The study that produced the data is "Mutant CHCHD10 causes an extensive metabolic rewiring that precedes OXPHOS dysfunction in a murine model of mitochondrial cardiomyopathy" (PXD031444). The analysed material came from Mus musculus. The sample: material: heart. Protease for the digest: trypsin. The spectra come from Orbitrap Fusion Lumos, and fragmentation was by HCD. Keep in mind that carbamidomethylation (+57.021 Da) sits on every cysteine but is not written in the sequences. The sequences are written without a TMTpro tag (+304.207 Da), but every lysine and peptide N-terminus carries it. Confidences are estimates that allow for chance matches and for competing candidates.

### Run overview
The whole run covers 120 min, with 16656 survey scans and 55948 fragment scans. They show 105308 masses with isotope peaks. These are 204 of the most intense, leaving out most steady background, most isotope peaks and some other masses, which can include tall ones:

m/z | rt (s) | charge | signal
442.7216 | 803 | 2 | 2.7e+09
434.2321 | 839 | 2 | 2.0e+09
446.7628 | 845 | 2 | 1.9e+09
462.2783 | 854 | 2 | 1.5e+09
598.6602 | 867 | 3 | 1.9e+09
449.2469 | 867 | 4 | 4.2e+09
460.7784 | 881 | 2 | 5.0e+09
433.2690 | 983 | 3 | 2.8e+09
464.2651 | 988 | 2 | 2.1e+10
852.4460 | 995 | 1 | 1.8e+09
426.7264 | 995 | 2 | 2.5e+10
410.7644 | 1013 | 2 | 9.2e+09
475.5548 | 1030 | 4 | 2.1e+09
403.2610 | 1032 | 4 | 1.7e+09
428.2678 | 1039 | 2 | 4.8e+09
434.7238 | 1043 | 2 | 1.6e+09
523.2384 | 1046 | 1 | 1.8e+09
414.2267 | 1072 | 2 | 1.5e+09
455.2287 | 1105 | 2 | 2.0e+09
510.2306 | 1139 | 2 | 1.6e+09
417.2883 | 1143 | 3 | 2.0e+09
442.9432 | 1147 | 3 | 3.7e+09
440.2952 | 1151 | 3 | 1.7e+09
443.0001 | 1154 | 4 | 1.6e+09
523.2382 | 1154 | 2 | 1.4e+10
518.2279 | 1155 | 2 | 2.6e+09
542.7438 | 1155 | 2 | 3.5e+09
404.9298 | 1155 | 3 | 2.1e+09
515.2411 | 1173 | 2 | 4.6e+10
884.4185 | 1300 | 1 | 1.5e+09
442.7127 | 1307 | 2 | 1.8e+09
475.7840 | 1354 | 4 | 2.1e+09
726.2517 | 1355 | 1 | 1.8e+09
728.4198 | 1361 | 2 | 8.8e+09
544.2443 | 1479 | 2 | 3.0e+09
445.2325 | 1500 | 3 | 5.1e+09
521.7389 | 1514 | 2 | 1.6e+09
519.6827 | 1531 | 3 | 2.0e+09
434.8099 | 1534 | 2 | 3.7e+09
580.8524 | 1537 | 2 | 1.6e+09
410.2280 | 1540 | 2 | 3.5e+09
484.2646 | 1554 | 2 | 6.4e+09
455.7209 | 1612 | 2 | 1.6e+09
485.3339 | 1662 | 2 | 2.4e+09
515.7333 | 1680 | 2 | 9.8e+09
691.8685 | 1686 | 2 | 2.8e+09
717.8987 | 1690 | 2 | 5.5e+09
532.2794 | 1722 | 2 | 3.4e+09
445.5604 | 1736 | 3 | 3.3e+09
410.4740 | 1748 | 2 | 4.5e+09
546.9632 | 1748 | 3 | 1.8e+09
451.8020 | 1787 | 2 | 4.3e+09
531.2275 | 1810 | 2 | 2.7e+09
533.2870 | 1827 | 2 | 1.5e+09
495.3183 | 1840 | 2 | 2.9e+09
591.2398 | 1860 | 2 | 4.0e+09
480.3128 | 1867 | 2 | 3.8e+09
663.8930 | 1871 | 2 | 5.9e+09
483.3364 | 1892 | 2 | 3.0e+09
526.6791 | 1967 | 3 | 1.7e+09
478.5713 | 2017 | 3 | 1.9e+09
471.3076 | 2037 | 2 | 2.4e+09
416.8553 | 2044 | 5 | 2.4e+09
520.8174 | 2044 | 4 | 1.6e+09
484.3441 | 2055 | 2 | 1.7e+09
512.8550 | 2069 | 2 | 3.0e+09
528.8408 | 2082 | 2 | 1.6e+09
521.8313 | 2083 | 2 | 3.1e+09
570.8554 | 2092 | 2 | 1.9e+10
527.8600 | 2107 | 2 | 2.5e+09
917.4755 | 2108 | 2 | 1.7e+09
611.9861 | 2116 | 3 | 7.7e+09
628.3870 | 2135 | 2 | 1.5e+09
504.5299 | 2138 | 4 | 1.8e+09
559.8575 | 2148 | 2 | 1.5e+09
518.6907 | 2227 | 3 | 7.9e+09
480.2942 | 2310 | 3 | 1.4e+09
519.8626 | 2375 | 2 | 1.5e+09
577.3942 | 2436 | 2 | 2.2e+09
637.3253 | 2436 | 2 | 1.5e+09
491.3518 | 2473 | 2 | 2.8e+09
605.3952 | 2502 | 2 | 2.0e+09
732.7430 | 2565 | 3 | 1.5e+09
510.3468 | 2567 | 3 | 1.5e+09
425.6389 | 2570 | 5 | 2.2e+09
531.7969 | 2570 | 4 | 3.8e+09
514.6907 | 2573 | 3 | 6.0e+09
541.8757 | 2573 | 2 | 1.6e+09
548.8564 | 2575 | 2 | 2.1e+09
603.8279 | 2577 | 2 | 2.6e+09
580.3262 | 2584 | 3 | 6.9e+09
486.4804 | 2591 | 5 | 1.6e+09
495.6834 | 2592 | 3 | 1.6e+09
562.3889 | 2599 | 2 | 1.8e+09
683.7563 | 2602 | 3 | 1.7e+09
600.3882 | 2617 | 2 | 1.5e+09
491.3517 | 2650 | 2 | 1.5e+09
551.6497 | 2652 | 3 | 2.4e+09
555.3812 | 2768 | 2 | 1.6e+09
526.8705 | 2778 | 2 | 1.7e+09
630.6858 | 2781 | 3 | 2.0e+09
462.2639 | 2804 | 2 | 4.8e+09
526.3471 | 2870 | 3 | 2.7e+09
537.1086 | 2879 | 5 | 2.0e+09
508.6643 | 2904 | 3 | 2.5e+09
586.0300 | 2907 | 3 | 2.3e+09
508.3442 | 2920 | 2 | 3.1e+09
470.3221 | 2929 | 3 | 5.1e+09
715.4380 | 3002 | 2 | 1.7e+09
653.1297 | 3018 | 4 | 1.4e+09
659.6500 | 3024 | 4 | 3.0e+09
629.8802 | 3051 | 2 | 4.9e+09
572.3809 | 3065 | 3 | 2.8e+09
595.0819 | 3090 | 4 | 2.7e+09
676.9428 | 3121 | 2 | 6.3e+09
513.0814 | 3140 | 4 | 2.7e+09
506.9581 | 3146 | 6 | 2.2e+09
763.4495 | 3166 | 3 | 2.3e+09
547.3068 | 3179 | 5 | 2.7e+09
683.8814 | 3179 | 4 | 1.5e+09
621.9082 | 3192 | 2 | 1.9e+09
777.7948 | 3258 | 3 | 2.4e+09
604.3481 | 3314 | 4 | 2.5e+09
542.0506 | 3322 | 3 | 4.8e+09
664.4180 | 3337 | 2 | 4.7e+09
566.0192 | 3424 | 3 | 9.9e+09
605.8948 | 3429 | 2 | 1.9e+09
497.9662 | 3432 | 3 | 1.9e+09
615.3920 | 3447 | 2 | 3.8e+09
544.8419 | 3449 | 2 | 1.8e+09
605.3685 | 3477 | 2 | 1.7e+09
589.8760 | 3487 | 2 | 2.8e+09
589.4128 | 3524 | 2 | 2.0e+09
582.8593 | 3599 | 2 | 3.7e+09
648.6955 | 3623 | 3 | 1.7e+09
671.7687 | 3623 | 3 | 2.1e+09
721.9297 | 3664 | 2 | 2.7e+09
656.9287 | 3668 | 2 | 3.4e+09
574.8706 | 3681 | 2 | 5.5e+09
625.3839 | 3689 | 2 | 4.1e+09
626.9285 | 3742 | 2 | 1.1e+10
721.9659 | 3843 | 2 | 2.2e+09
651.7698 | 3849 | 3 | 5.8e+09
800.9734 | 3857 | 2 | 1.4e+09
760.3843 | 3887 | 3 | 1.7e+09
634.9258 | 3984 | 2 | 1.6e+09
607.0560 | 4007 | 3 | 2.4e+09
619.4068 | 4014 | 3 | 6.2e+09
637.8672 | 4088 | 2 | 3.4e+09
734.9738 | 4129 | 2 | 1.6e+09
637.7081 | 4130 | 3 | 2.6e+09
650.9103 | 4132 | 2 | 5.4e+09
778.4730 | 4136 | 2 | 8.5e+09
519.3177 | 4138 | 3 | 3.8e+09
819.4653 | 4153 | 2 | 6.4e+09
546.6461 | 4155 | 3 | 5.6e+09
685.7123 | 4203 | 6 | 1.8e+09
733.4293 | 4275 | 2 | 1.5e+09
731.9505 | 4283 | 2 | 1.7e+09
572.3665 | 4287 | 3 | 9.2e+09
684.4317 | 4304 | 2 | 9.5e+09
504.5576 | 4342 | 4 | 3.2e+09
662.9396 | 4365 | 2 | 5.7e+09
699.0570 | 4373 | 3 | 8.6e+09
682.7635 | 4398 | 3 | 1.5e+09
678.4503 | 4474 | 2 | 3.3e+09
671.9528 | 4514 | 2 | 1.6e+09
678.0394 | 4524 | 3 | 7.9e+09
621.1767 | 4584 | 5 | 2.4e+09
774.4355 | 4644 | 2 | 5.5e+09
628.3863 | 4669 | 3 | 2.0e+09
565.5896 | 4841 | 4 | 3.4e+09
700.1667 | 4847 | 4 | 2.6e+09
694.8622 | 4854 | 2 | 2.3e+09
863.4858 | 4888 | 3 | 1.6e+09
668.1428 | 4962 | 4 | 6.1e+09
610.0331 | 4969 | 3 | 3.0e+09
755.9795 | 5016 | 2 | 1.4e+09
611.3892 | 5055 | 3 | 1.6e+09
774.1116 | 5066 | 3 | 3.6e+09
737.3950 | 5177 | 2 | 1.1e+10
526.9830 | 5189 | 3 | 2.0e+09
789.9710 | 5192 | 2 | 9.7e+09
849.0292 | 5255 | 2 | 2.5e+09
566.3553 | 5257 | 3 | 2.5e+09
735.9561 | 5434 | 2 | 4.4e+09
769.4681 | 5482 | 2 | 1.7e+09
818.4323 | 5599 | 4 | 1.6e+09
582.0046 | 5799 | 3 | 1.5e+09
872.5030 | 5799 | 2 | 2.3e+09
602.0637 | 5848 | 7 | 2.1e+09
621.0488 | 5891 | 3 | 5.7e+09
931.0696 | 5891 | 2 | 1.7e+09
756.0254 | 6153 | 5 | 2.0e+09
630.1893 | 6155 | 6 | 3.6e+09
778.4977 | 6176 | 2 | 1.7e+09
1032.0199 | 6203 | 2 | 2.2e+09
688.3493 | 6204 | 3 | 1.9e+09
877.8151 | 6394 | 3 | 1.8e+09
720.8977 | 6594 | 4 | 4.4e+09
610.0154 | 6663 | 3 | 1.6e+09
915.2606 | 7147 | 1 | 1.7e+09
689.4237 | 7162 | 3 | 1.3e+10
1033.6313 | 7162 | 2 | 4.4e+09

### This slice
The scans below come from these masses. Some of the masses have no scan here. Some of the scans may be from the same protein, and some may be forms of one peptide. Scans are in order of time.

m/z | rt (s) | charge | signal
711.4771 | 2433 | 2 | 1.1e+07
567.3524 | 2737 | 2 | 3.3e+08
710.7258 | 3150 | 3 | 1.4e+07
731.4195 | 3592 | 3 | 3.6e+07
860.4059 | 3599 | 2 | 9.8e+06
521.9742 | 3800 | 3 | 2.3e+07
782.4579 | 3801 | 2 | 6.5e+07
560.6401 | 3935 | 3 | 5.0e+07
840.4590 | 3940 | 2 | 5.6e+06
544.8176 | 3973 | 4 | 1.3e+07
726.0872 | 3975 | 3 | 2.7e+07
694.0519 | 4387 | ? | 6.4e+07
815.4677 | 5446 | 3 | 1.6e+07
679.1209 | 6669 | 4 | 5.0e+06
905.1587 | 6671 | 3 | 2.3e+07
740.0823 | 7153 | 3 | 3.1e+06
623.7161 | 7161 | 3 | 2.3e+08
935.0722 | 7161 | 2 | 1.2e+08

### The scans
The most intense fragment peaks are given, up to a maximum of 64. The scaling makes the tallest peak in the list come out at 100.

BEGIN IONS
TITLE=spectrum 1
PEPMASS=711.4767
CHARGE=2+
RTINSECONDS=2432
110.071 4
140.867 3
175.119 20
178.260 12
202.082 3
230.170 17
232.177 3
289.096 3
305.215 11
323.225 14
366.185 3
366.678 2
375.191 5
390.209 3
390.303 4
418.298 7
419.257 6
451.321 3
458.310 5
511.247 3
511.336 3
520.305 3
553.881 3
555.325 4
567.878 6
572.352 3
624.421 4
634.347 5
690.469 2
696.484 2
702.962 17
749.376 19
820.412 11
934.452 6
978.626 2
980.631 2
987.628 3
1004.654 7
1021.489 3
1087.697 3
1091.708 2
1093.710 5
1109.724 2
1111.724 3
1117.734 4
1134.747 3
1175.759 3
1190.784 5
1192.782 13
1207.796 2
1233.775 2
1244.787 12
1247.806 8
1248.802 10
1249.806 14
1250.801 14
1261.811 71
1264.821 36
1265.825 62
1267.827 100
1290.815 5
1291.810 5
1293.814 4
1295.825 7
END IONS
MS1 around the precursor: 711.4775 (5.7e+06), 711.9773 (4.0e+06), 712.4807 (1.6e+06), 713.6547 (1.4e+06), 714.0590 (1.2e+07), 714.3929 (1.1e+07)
Ions assigned: 175.119: y1 | 305.215: tag ion | 390.303: a1 | 418.298: b1 | 458.310: y4 | 511.336: b4++ | 555.325: y5-NH3 | 567.878: b5++ | 572.352: y5 | 624.421: b6++ | 702.962: precursor-NH3++ | 987.628: y6-NH3 | 1004.654: y6 | 1134.747: b5
Sequence: IKNGILR
Est. probability: 0.90
Not ruled out: nothing close

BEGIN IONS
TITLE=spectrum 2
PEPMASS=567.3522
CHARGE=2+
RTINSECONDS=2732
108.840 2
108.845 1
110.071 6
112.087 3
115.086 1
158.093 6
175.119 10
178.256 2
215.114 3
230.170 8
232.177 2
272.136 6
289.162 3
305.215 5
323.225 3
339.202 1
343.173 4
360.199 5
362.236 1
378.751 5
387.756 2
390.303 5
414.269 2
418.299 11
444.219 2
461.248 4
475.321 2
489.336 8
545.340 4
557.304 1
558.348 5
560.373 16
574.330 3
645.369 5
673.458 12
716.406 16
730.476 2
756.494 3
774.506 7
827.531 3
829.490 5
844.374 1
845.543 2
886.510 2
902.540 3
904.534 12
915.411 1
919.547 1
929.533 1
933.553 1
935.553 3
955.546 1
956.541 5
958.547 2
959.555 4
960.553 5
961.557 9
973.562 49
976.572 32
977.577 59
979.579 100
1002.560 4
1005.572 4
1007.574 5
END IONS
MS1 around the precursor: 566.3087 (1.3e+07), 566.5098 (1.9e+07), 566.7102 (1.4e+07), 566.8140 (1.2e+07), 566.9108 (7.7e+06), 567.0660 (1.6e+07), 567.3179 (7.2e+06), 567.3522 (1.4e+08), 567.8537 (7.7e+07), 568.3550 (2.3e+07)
Ions assigned: 112.087: imm(R-NH3) | 158.093: y1-NH3 | 175.119: y1 | 215.114: y2-NH3 | 272.136: y3-NH3 | 289.162: y3 | 305.215: tag ion | 343.173: y4-NH3 | 360.199: y4 | 390.303: a1 | 418.299: b1 | 444.219: y5-NH3 | 461.248: y5 | 489.336: b2 | 557.304: y6-NH3 | 558.348: precursor-H2O++ | 560.373: b3 | 574.330: y6 | 645.369: y7 | 673.458: b4 | 716.406: y8 | 756.494: b5-H2O | 774.506: b5 | 827.531: b6-H2O | 845.543: b6
Sequence: LAALTAGGR
Est. probability: 0.99
Not ruled out: nothing close

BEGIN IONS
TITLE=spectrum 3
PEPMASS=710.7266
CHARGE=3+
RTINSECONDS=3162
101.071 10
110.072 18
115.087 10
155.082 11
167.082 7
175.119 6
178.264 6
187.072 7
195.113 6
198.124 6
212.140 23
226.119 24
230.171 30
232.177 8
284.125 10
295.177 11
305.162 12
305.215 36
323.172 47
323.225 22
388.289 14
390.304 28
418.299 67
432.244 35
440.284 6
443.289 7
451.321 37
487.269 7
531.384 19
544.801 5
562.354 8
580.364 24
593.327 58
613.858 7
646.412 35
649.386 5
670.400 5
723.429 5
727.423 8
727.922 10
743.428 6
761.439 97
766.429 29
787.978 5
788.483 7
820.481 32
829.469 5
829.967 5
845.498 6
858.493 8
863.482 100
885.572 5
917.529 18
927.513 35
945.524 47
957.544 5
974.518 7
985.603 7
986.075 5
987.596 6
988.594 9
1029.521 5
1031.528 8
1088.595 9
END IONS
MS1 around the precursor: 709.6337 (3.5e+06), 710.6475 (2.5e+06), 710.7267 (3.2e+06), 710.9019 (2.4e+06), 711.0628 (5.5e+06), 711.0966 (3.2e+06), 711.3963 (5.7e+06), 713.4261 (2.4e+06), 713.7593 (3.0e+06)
Ions assigned: 101.071: imm(Q) | 155.082: int. PG | 187.072: int. GE | 195.113: int. PP | 198.124: int. PQ-CO | 226.119: int. PQ | 284.125: int. PGE | 305.215: tag ion | 323.172: int. PPQ | 390.304: a1 | 418.299: b1 | 432.244: y5++ | 451.321: y1 | 487.269: y6-H2O++ | 531.384: b2 | 544.801: y7++ | 562.354: y2-H2O | 580.364: y2 | 593.327: y8++ | 646.412: b3 | 743.428: b4-H2O | 761.439: b4 | 766.429: y4 | 858.493: b5 | 863.482: y5 | 917.529: a6 | 927.513: b6-H2O | 945.524: b6 | 974.518: y6-NH3 | 1088.595: y7
Sequence: ILDDPSPPQPGEEK
Est. probability: 0.99
Not ruled out: nothing close

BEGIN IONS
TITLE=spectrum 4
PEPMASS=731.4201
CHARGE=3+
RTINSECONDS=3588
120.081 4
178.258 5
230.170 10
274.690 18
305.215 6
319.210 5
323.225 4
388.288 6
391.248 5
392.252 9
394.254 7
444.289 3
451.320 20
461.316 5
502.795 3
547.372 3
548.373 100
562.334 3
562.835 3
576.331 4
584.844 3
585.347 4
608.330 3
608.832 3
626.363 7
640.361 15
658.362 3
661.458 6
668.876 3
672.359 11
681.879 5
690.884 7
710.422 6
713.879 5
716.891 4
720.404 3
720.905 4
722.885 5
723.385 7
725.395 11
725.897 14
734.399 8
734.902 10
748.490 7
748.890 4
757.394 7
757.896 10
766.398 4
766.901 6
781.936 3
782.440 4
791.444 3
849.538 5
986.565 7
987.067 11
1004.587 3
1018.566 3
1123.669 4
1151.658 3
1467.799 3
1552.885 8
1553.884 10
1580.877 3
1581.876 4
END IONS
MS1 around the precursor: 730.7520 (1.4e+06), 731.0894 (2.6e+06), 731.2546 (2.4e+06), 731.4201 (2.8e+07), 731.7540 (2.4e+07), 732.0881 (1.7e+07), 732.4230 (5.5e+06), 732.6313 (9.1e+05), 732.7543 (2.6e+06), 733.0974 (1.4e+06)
Ions assigned: 120.081: imm(F) | 274.690: y2++ | 305.215: tag ion | 451.320: y1 | 461.316: b1 | 548.373: y2 | 562.835: y7++ | 608.330: b7++ | 608.832: b7++ isotope | 661.458: y3 | 672.359: b8++ | 713.879: b9-H2O++ | 722.885: b9++ | 723.385: b9++ isotope | 748.490: y4 | 757.394: b10-H2O++ | 757.896: b10-H2O++ isotope | 766.398: b10++ | 766.901: b10++ isotope | 849.538: y5 | 1004.587: b6-CH4SO | 1151.658: b7-CH4SO | 1467.799: b10-CH4SO | 1580.877: b11-CH4SO | 1581.876: b11-CH4SO isotope
Sequence: RPM(+15.99)LYSFQTSLPK
Est. probability: 0.99
Not ruled out: nothing close

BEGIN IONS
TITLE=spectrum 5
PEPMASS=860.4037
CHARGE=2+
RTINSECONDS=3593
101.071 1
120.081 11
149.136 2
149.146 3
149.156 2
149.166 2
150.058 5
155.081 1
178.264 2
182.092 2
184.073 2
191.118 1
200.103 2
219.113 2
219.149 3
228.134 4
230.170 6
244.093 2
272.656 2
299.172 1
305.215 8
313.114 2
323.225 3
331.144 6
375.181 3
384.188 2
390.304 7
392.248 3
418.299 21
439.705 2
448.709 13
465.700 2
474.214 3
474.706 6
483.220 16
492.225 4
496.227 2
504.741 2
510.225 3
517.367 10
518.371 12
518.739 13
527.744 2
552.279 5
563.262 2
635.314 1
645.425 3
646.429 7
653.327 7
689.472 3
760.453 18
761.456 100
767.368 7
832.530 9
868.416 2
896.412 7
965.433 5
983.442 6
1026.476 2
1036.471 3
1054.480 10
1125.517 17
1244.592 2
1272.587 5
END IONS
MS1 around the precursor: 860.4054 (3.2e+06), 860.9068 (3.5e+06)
Ions assigned: 101.071: imm(Q) | 120.081: imm(F) | 150.058: y1 | 299.172: int. VQA | 305.215: tag ion | 331.144: y3-H2O | 392.248: b1 | 552.279: b2 | 635.314: b3-H2O | 653.327: b3 | 767.368: b4 | 868.416: a5 | 896.412: b5 | 965.433: b6-H2O | 983.442: b6 | 1036.471: b7-H2O | 1054.480: b7 | 1125.517: b8 | 1244.592: a9 | 1272.587: b9
Sequence: SCTNESAAFVQAM
Est. probability: 0.99
Not ruled out: nothing close

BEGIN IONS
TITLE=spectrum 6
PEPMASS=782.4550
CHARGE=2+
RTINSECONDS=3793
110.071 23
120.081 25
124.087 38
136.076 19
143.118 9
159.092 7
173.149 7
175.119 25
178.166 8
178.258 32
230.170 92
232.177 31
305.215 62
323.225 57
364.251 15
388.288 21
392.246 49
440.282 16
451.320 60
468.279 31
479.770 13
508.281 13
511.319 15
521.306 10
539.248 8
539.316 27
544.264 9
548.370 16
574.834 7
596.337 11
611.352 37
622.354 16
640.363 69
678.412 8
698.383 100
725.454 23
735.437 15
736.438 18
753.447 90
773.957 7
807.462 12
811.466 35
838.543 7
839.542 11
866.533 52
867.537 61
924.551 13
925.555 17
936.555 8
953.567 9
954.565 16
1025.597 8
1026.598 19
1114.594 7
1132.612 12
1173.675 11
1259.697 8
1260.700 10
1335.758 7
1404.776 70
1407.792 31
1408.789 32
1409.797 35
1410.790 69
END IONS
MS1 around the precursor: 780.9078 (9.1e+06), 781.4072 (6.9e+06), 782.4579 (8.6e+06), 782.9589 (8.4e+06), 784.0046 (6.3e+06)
Ions assigned: 120.081: imm(F) | 305.215: tag ion | 364.251: a1 | 392.246: b1 | 451.320: y1 | 511.319: a2 | 521.306: b2-H2O | 539.316: b2 | 611.352: y2 | 622.354: b3-H2O | 640.363: b3 | 698.383: y3 | 725.454: a4 | 735.437: b4-H2O | 753.447: b4 | 811.466: y4 | 866.533: b5 | 924.551: y5 | 953.567: b6 | 1025.597: y6
Sequence: SFTLISCK
Est. probability: 0.99
Not ruled out: nothing close

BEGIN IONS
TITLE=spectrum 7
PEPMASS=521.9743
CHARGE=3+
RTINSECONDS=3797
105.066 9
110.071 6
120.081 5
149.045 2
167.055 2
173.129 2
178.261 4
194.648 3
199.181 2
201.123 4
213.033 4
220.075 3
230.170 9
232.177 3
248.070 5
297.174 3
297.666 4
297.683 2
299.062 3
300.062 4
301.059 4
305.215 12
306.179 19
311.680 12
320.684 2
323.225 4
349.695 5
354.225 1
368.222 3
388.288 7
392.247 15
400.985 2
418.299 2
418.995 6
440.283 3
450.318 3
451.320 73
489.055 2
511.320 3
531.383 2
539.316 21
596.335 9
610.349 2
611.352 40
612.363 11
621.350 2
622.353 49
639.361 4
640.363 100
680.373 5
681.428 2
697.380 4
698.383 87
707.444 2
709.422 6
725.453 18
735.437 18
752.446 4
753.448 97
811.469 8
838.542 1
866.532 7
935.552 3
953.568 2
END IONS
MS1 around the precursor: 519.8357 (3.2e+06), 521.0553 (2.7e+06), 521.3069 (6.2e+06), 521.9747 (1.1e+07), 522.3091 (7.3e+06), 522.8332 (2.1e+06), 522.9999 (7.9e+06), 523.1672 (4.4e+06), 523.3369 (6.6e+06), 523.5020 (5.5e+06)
The same neutral mass as scan 6, at another charge and at about the same time. The peaks in common include scan 6's b3, b4, b5, b6, y1, y2, y3 and y4.
Ions assigned: 120.081: imm(F) | 173.129: int. IS-CO | 201.123: int. IS | 220.075: int. SC-CO | 248.070: int. SC | 297.666: y2-NH3++ | 305.215: tag ion | 306.179: y2++ | 349.695: y3++ | 392.247: b1 | 451.320: y1 | 511.320: a2 | 539.316: b2 | 611.352: y2 | 612.363: a3 | 622.353: b3-H2O | 640.363: b3 | 680.373: y3-H2O | 698.383: y3 | 725.453: a4 | 735.437: b4-H2O | 753.448: b4 | 811.469: y4 | 838.542: a5 | 866.532: b5 | 935.552: b6-H2O | 953.568: b6
Sequence: SFTLISCK
Est. probability: 0.99
Not ruled out: nothing close

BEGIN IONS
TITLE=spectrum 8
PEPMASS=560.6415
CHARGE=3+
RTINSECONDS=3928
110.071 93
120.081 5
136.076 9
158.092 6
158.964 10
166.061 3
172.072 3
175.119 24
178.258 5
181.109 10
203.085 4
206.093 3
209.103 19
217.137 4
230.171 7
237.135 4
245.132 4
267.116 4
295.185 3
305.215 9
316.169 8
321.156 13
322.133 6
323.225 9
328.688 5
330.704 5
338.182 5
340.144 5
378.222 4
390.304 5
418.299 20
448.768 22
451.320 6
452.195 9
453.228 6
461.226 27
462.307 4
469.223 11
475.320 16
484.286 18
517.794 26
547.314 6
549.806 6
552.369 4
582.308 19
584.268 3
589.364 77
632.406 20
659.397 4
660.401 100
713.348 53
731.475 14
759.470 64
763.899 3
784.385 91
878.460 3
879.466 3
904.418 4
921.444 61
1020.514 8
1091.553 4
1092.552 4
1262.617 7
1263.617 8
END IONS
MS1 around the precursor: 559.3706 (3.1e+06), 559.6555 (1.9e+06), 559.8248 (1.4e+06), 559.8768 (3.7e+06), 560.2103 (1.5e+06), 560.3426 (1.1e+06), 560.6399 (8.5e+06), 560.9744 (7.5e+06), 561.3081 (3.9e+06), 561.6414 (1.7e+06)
Ions assigned: 110.071: imm(H) | 136.076: imm(Y) | 158.092: y1-NH3 | 172.072: int. GN | 175.119: y1 | 181.109: int. HA-CO | 203.085: int. AM | 209.103: int. HA | 217.137: int. MI-CO | 237.135: int. VH | 245.132: int. MI | 305.215: tag ion | 316.169: int. AMI | 321.156: y2-NH3 | 338.182: y2 | 340.144: int. HAM | 390.304: a1 | 418.299: b1 | 448.768: b6++ | 452.195: y3-NH3 | 453.228: int. HAMI | 461.226: y7++ | 469.223: y3 | 475.320: b2 | 484.286: b7++ | 549.806: b8++ | 582.308: y4 | 589.364: b3 | 632.406: a4 | 660.401: b4 | 713.348: y5 | 731.475: a5 | 759.470: b5 | 784.385: y6 | 904.418: y7-NH3 | 921.444: y7 | 1020.514: y8 | 1091.553: y9 | 1092.552: y9 isotope | 1262.617: y11 | 1263.617: y11 isotope
Sequence: LGNAVHAMIMYR
Est. probability: 0.99
Not ruled out: nothing close

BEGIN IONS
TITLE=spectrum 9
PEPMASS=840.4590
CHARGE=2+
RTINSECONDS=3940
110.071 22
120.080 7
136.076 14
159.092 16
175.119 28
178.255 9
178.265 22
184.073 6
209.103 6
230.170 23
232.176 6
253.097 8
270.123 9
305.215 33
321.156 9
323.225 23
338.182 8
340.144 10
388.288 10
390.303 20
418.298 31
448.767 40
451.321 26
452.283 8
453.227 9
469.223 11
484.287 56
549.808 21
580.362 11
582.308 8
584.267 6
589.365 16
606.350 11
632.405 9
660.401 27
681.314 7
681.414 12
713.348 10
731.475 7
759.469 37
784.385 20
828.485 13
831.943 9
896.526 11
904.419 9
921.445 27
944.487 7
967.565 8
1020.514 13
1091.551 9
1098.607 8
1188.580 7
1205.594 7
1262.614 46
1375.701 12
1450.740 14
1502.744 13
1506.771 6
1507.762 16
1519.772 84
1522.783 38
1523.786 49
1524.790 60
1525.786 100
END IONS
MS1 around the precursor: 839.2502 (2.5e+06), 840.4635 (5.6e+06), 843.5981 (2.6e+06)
Same neutral mass as scan 8, in a different charge state and at about the same time. The peaks in common include that scan's y3, y4, y5, y6, y7, y8, y9 and y11.
Ions assigned: 110.071: imm(H) | 136.076: imm(Y) | 175.119: y1 | 209.103: int. HA | 305.215: tag ion | 321.156: y2-NH3 | 338.182: y2 | 340.144: int. HAM | 390.303: a1 | 418.298: b1 | 448.767: b6++ | 453.227: int. HAMI | 469.223: y3 | 484.287: b7++ | 549.808: b8++ | 582.308: y4 | 589.365: b3 | 606.350: b9++ | 632.405: a4 | 660.401: b4 | 713.348: y5 | 731.475: a5 | 759.469: b5 | 784.385: y6 | 831.943: precursor-NH3++ | 896.526: b6 | 904.419: y7-NH3 | 921.445: y7 | 967.565: b7 | 1020.514: y8 | 1091.551: y9 | 1098.607: b8 | 1205.594: y10 | 1262.614: y11
Sequence: LGNAVHAMIMYR
Est. probability: 0.99
Not ruled out: nothing close

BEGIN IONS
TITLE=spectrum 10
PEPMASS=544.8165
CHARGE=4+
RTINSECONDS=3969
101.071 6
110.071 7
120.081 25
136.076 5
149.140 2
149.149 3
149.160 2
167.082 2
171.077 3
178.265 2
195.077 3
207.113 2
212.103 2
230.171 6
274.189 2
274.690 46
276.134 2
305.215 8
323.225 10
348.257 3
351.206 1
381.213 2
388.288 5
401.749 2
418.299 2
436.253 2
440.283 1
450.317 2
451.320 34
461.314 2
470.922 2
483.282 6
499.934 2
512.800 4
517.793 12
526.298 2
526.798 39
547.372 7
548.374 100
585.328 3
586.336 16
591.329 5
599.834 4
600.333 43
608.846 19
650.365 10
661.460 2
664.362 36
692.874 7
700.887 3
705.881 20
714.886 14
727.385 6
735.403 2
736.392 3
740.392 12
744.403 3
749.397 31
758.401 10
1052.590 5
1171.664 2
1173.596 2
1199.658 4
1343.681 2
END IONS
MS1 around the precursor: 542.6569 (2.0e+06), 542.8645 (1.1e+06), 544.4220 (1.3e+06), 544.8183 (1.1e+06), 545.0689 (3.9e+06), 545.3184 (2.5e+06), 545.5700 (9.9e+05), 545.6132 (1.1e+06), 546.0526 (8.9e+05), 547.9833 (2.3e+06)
Relative to scan 4, this peptide measures about 16.00 Da lighter. Shared peaks include scan 4's b1, y1, y2, y2++ and y3. Moved by the same mass, divided by the ion's charge: that scan's b7++ to 600.333, b8++ to 664.362, b9++ to 714.886, b10++ to 758.401.
Ions assigned: 101.071: imm(Q) | 120.081: imm(F) | 136.076: imm(Y) | 274.690: y2++ | 276.134: int. FQ | 305.215: tag ion | 401.749: b4++ | 451.320: y1 | 461.314: b1 | 483.282: b5++ | 517.793: b6-H2O++ | 526.798: b6++ | 548.374: y2 | 591.329: b7-H2O++ | 600.333: b7++ | 661.460: y3 | 664.362: b8++ | 705.881: b9-H2O++ | 714.886: b9++ | 749.397: b10-H2O++ | 758.401: b10++ | 1052.590: b6 | 1171.664: a7 | 1199.658: b7
Sequence: RPMLYSFQTSLPK
Est. probability: 0.99
Not ruled out: nothing close

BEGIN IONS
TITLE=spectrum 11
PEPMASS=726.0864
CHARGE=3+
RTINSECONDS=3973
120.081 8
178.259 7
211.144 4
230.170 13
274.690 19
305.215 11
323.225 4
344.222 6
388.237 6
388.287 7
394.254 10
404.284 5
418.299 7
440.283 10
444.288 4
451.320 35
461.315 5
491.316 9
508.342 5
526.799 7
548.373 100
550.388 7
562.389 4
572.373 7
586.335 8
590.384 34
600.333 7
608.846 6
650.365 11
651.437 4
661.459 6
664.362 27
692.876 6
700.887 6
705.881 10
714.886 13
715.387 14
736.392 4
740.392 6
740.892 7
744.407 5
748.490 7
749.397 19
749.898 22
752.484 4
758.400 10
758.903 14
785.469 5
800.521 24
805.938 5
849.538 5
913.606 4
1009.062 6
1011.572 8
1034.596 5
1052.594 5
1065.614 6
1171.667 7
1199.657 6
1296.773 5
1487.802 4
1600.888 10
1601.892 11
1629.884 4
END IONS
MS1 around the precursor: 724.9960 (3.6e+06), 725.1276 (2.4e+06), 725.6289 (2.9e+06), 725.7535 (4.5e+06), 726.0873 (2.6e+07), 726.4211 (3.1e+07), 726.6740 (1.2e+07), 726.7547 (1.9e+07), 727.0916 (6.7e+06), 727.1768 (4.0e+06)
The same neutral mass as scan 10, in a different charge state and at about the same time. The peaks in common include that scan's b7++, b8++, b9++, b10++, y1, y2, y2++ and y3.
Ions assigned: 120.081: imm(F) | 211.144: int. LP | 274.690: y2++ | 305.215: tag ion | 451.320: y1 | 461.315: b1 | 526.799: b6++ | 548.373: y2 | 600.333: b7++ | 661.459: y3 | 664.362: b8++ | 705.881: b9-H2O++ | 714.886: b9++ | 715.387: b9++ isotope | 748.490: y4 | 749.397: b10-H2O++ | 749.898: b10-H2O++ isotope | 758.400: b10++ | 758.903: b10++ isotope | 785.469: b4-NH3 | 805.938: b11-H2O++ | 849.538: y5 | 1052.594: b6 | 1171.667: a7 | 1199.657: b7 | 1600.888: y11-H2O | 1601.892: y11-H2O isotope
Sequence: RPMLYSFQTSLPK
Est. probability: 0.99
Not ruled out: nothing close

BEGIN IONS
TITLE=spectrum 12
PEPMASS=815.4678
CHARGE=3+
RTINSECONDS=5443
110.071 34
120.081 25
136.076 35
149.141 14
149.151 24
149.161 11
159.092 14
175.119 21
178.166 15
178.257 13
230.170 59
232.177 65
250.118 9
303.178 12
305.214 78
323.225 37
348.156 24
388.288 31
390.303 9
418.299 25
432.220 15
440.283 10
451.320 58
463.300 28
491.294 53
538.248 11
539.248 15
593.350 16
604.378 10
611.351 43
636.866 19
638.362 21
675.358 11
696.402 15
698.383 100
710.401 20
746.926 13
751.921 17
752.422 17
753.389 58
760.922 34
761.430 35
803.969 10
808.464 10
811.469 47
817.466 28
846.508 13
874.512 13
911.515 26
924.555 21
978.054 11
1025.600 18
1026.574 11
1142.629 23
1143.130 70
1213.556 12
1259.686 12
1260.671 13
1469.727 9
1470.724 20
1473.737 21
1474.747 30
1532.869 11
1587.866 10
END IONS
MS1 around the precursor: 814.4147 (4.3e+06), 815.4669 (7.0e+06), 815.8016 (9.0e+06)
Against scan 7, the neutral mass is about 880.48 Da heavier. Shared peaks include that scan's y1, y2, y3 and y4.
Ions assigned: 120.081: imm(F) | 159.092: imm(W) | 305.214: tag ion | 451.320: y1 | 463.300: a1 | 491.294: b1 | 593.350: b4++ | 611.351: y2 | 636.866: b5++ | 638.362: b2 | 698.383: y3 | 710.401: b6++ | 751.921: b7-H2O++ | 752.422: b7-H2O++ isotope | 753.389: b3 | 760.922: b7++ | 761.430: b7++ isotope | 808.464: b8-H2O++ | 811.469: y4 | 817.466: b8++ | 846.508: y9++ | 924.555: y5 | 1025.600: y6
Sequence: WFDKSFTLISCK
Est. probability: 0.99
Not ruled out: nothing close

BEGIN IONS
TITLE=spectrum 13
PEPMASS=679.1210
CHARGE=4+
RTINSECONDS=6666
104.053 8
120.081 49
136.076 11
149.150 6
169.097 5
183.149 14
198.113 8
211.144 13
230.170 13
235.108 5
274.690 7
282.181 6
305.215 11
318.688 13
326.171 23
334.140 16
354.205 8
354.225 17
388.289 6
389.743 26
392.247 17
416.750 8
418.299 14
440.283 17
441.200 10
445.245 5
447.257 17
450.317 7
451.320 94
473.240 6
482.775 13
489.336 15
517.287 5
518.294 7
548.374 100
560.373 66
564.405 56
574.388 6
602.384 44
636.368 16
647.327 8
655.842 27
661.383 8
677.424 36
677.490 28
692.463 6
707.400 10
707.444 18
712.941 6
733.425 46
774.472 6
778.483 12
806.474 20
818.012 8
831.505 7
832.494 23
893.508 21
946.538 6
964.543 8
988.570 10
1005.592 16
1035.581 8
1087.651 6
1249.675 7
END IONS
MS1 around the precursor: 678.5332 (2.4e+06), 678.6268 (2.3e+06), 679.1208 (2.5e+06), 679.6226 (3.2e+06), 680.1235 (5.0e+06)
Ions assigned: 104.053: imm(M) | 120.081: imm(F) | 136.076: imm(Y) | 305.215: tag ion | 392.247: b1 | 451.320: y1 | 564.405: y2 | 574.388: a3 | 602.384: b3 | 677.490: y3 | 733.425: b4 | 832.494: b5 | 946.538: b6
Sequence: SPLMVNSNYYAMDFVLIK
Est. probability: 0.90
Not ruled out: nothing close

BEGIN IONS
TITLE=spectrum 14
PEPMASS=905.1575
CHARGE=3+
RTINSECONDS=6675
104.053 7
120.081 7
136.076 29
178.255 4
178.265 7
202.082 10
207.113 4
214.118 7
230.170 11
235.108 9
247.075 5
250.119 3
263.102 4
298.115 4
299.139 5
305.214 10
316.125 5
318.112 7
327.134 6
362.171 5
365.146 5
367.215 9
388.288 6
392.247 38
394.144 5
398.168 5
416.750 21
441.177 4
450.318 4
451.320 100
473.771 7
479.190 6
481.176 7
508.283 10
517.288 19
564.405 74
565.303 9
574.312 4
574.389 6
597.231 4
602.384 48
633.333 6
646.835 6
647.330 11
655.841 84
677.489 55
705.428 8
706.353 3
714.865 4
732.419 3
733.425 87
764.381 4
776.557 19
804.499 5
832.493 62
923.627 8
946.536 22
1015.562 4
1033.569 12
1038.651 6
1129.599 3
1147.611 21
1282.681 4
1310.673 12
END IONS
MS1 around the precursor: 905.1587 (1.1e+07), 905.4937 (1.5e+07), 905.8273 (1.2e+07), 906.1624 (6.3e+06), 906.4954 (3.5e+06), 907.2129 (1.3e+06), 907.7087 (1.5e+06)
The same neutral mass as scan 13, at another charge and at about the same time. Recurring here: scan 13's b1, b3, b4, b5, b6, y1, y2 and y3.
Ions assigned: 104.053: imm(M) | 120.081: imm(F) | 136.076: imm(Y) | 202.082: int. NS | 207.113: int. YA-CO | 214.118: int. VN | 235.108: int. YA | 247.075: int. MD | 263.102: int. DF | 298.115: int. NSN-H2O | 299.139: int. YY-CO | 305.214: tag ion | 316.125: int. NSN | 318.112: int. AMD | 327.134: int. YY | 362.171: int. DFV | 365.146: int. SNY | 392.247: b1 | 394.144: int. MDF | 398.168: int. YYA | 441.177: int. NYY | 451.320: y1 | 479.190: int. NSNY | 481.176: int. YAMD | 564.405: y2 | 574.389: a3 | 602.384: b3 | 677.489: y3 | 705.428: a4 | 733.425: b4 | 776.557: y4 | 804.499: a5 | 832.493: b5 | 923.627: y5 | 946.536: b6 | 1015.562: b7-H2O | 1033.569: b7 | 1038.651: y6 | 1129.599: b8-H2O | 1147.611: b8 | 1282.681: a9 | 1310.673: b9
Sequence: SPLMVNSNYYAMDFVLIK
Est. probability: 0.99
Not ruled out: nothing close

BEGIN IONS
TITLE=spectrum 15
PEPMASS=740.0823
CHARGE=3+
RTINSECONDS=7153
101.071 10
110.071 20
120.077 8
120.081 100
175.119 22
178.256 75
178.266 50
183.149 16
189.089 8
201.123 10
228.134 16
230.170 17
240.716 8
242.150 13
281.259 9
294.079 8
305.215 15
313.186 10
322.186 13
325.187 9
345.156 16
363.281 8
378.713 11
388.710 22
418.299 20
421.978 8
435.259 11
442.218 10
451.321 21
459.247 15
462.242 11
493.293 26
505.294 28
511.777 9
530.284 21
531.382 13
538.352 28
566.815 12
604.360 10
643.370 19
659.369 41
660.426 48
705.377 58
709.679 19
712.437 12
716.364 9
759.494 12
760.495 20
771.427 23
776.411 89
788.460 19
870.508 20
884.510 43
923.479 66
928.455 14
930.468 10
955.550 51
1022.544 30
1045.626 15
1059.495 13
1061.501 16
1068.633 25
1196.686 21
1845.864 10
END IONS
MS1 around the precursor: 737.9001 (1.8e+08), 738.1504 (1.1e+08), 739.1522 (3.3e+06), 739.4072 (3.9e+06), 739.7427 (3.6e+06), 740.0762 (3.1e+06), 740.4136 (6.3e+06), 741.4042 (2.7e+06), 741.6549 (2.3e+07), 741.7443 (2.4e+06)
Ions assigned: 101.071: imm(Q) | 110.071: imm(H) | 120.081: imm(F) | 175.119: y1 | 228.134: int. VQ | 242.150: int. QI | 305.215: tag ion | 313.186: int. QIA | 322.186: y2 | 442.218: y3-NH3 | 459.247: y3 | 493.293: b2 | 530.284: y4 | 643.370: y5 | 705.377: b4 | 771.427: y6 | 776.411: b5 | 884.510: y7 | 923.479: b6 | 955.550: y8 | 1022.544: b7 | 1068.633: y9 | 1196.686: y10
Sequence: TSPDAFVQIALQLAHFR
Est. probability: 0.99
Not ruled out: nothing close
Likely also present: IIEVVDAIMTTAQSHQR, charge 3, m/z 739.41; its peaks: 531.382: b2 | 660.426: b3 | 759.494: b4 | 928.455: y8 | 1059.495: y9

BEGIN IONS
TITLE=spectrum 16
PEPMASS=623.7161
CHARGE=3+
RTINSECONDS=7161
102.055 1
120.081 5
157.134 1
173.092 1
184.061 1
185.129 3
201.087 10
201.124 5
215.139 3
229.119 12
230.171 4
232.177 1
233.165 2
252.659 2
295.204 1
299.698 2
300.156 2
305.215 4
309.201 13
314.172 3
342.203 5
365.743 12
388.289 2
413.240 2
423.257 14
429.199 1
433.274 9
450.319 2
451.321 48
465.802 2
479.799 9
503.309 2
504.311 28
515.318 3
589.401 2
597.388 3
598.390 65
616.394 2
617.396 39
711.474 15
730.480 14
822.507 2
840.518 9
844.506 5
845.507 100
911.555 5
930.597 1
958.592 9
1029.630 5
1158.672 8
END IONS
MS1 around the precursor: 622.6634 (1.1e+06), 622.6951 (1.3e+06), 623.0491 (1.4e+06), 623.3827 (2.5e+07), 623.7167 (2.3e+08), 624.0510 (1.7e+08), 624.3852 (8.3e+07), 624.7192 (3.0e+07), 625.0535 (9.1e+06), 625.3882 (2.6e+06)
Ions assigned: 102.055: imm(E) | 120.081: imm(F) | 157.134: int. AL-CO | 173.092: int. AE-CO | 185.129: int. AL | 201.087: int. AE | 201.124: int. LD-CO | 229.119: int. LD | 299.698: y2++ | 300.156: int. DIA | 305.215: tag ion | 314.172: int. IAE | 342.203: int. LLD | 413.240: int. ALLD | 429.199: int. DIAE | 433.274: b1 | 451.321: y1 | 504.311: b2 | 589.401: a3 | 598.390: y2 | 617.396: b3 | 711.474: y3 | 730.480: b4 | 822.507: y4-H2O | 840.518: y4 | 845.507: b5 | 911.555: y5 | 930.597: a6 | 958.592: b6 | 1029.630: b7 | 1158.672: b8
Sequence: QALLDIAELFK
Est. probability: 0.99
Not ruled out: nothing close

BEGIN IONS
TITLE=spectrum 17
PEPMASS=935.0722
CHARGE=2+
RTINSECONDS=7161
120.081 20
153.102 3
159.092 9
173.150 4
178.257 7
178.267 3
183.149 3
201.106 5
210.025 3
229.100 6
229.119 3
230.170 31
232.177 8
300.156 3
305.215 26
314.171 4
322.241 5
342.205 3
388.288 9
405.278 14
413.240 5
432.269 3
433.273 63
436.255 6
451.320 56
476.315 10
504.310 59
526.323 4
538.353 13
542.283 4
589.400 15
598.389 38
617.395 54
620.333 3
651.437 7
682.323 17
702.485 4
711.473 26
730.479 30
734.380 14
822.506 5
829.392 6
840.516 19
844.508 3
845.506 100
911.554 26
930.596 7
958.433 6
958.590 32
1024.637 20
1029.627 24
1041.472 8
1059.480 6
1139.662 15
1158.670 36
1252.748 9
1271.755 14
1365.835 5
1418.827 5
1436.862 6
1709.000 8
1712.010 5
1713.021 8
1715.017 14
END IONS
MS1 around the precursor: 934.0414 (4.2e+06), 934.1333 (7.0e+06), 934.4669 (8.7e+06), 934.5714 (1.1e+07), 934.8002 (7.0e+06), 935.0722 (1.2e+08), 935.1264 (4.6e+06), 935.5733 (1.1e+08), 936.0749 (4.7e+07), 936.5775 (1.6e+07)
The same neutral mass as scan 16, at another charge and at about the same time. Shared peaks include that scan's b6, b7, b8, y1, y2, y3, y4 and y5.
Ions assigned: 120.081: imm(F) | 229.119: int. LD | 300.156: int. DIA | 305.215: tag ion | 314.171: int. IAE | 342.205: int. LLD | 405.278: a1 | 413.240: int. ALLD | 433.273: b1 | 451.320: y1 | 476.315: a2 | 504.310: b2 | 589.400: a3 | 598.389: y2 | 617.395: b3 | 702.485: a4 | 711.473: y3 | 730.479: b4 | 822.506: y4-H2O | 840.516: y4 | 845.506: b5 | 911.554: y5 | 930.596: a6 | 958.590: b6 | 1024.637: y6 | 1029.627: b7 | 1139.662: y7 | 1158.670: b8 | 1252.748: y8 | 1271.755: b9 | 1365.835: y9 | 1418.827: b10 | 1436.862: y10
Sequence: QALLDIAELFK
Est. probability: 0.99
Not ruled out: nothing close

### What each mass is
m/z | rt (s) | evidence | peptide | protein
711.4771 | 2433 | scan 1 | IKNGILR | Cpt1b
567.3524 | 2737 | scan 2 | LAALTAGGR | Cpt1b
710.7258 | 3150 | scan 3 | ILDDPSPPQPGEEK | Cpt1b
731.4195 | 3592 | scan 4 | RPM(+15.99)LYSFQTSLPK | Cpt1b
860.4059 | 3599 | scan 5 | SCTNESAAFVQAM | Cpt1b
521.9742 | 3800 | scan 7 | SFTLISCK | Cpt1b
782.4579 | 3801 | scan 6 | SFTLISCK | Cpt1b
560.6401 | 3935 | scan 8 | LGNAVHAMIMYR | Cpt1b
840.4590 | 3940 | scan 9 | LGNAVHAMIMYR | Cpt1b
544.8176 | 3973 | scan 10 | RPMLYSFQTSLPK | Cpt1b
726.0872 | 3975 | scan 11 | RPMLYSFQTSLPK | Cpt1b
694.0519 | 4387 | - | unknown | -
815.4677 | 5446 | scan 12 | WFDKSFTLISCK | Cpt1b
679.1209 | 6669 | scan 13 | SPLMVNSNYYAMDFVLIK | Cpt1b
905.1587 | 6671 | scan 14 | SPLMVNSNYYAMDFVLIK | Cpt1b
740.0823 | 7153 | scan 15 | TSPDAFVQIALQLAHFR | Cpt1b
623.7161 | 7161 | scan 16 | QALLDIAELFK | Cpt1b
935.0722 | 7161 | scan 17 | QALLDIAELFK | Cpt1b

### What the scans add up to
- Scans 1, 2, 3, 4, 5, 6, 7, 8, 9, 10, 11, 12, 13, 14, 15, 16 and 17: 11 peptides of Carnitine O-palmitoyltransferase 1, muscle isoform (Cpt1b, Q924X2). These scans cover residues 46-52, 163-175, 248-265, 274-285, 367-389, 452-463, 564-580, 607-619 and 756-766 of its 772 residues.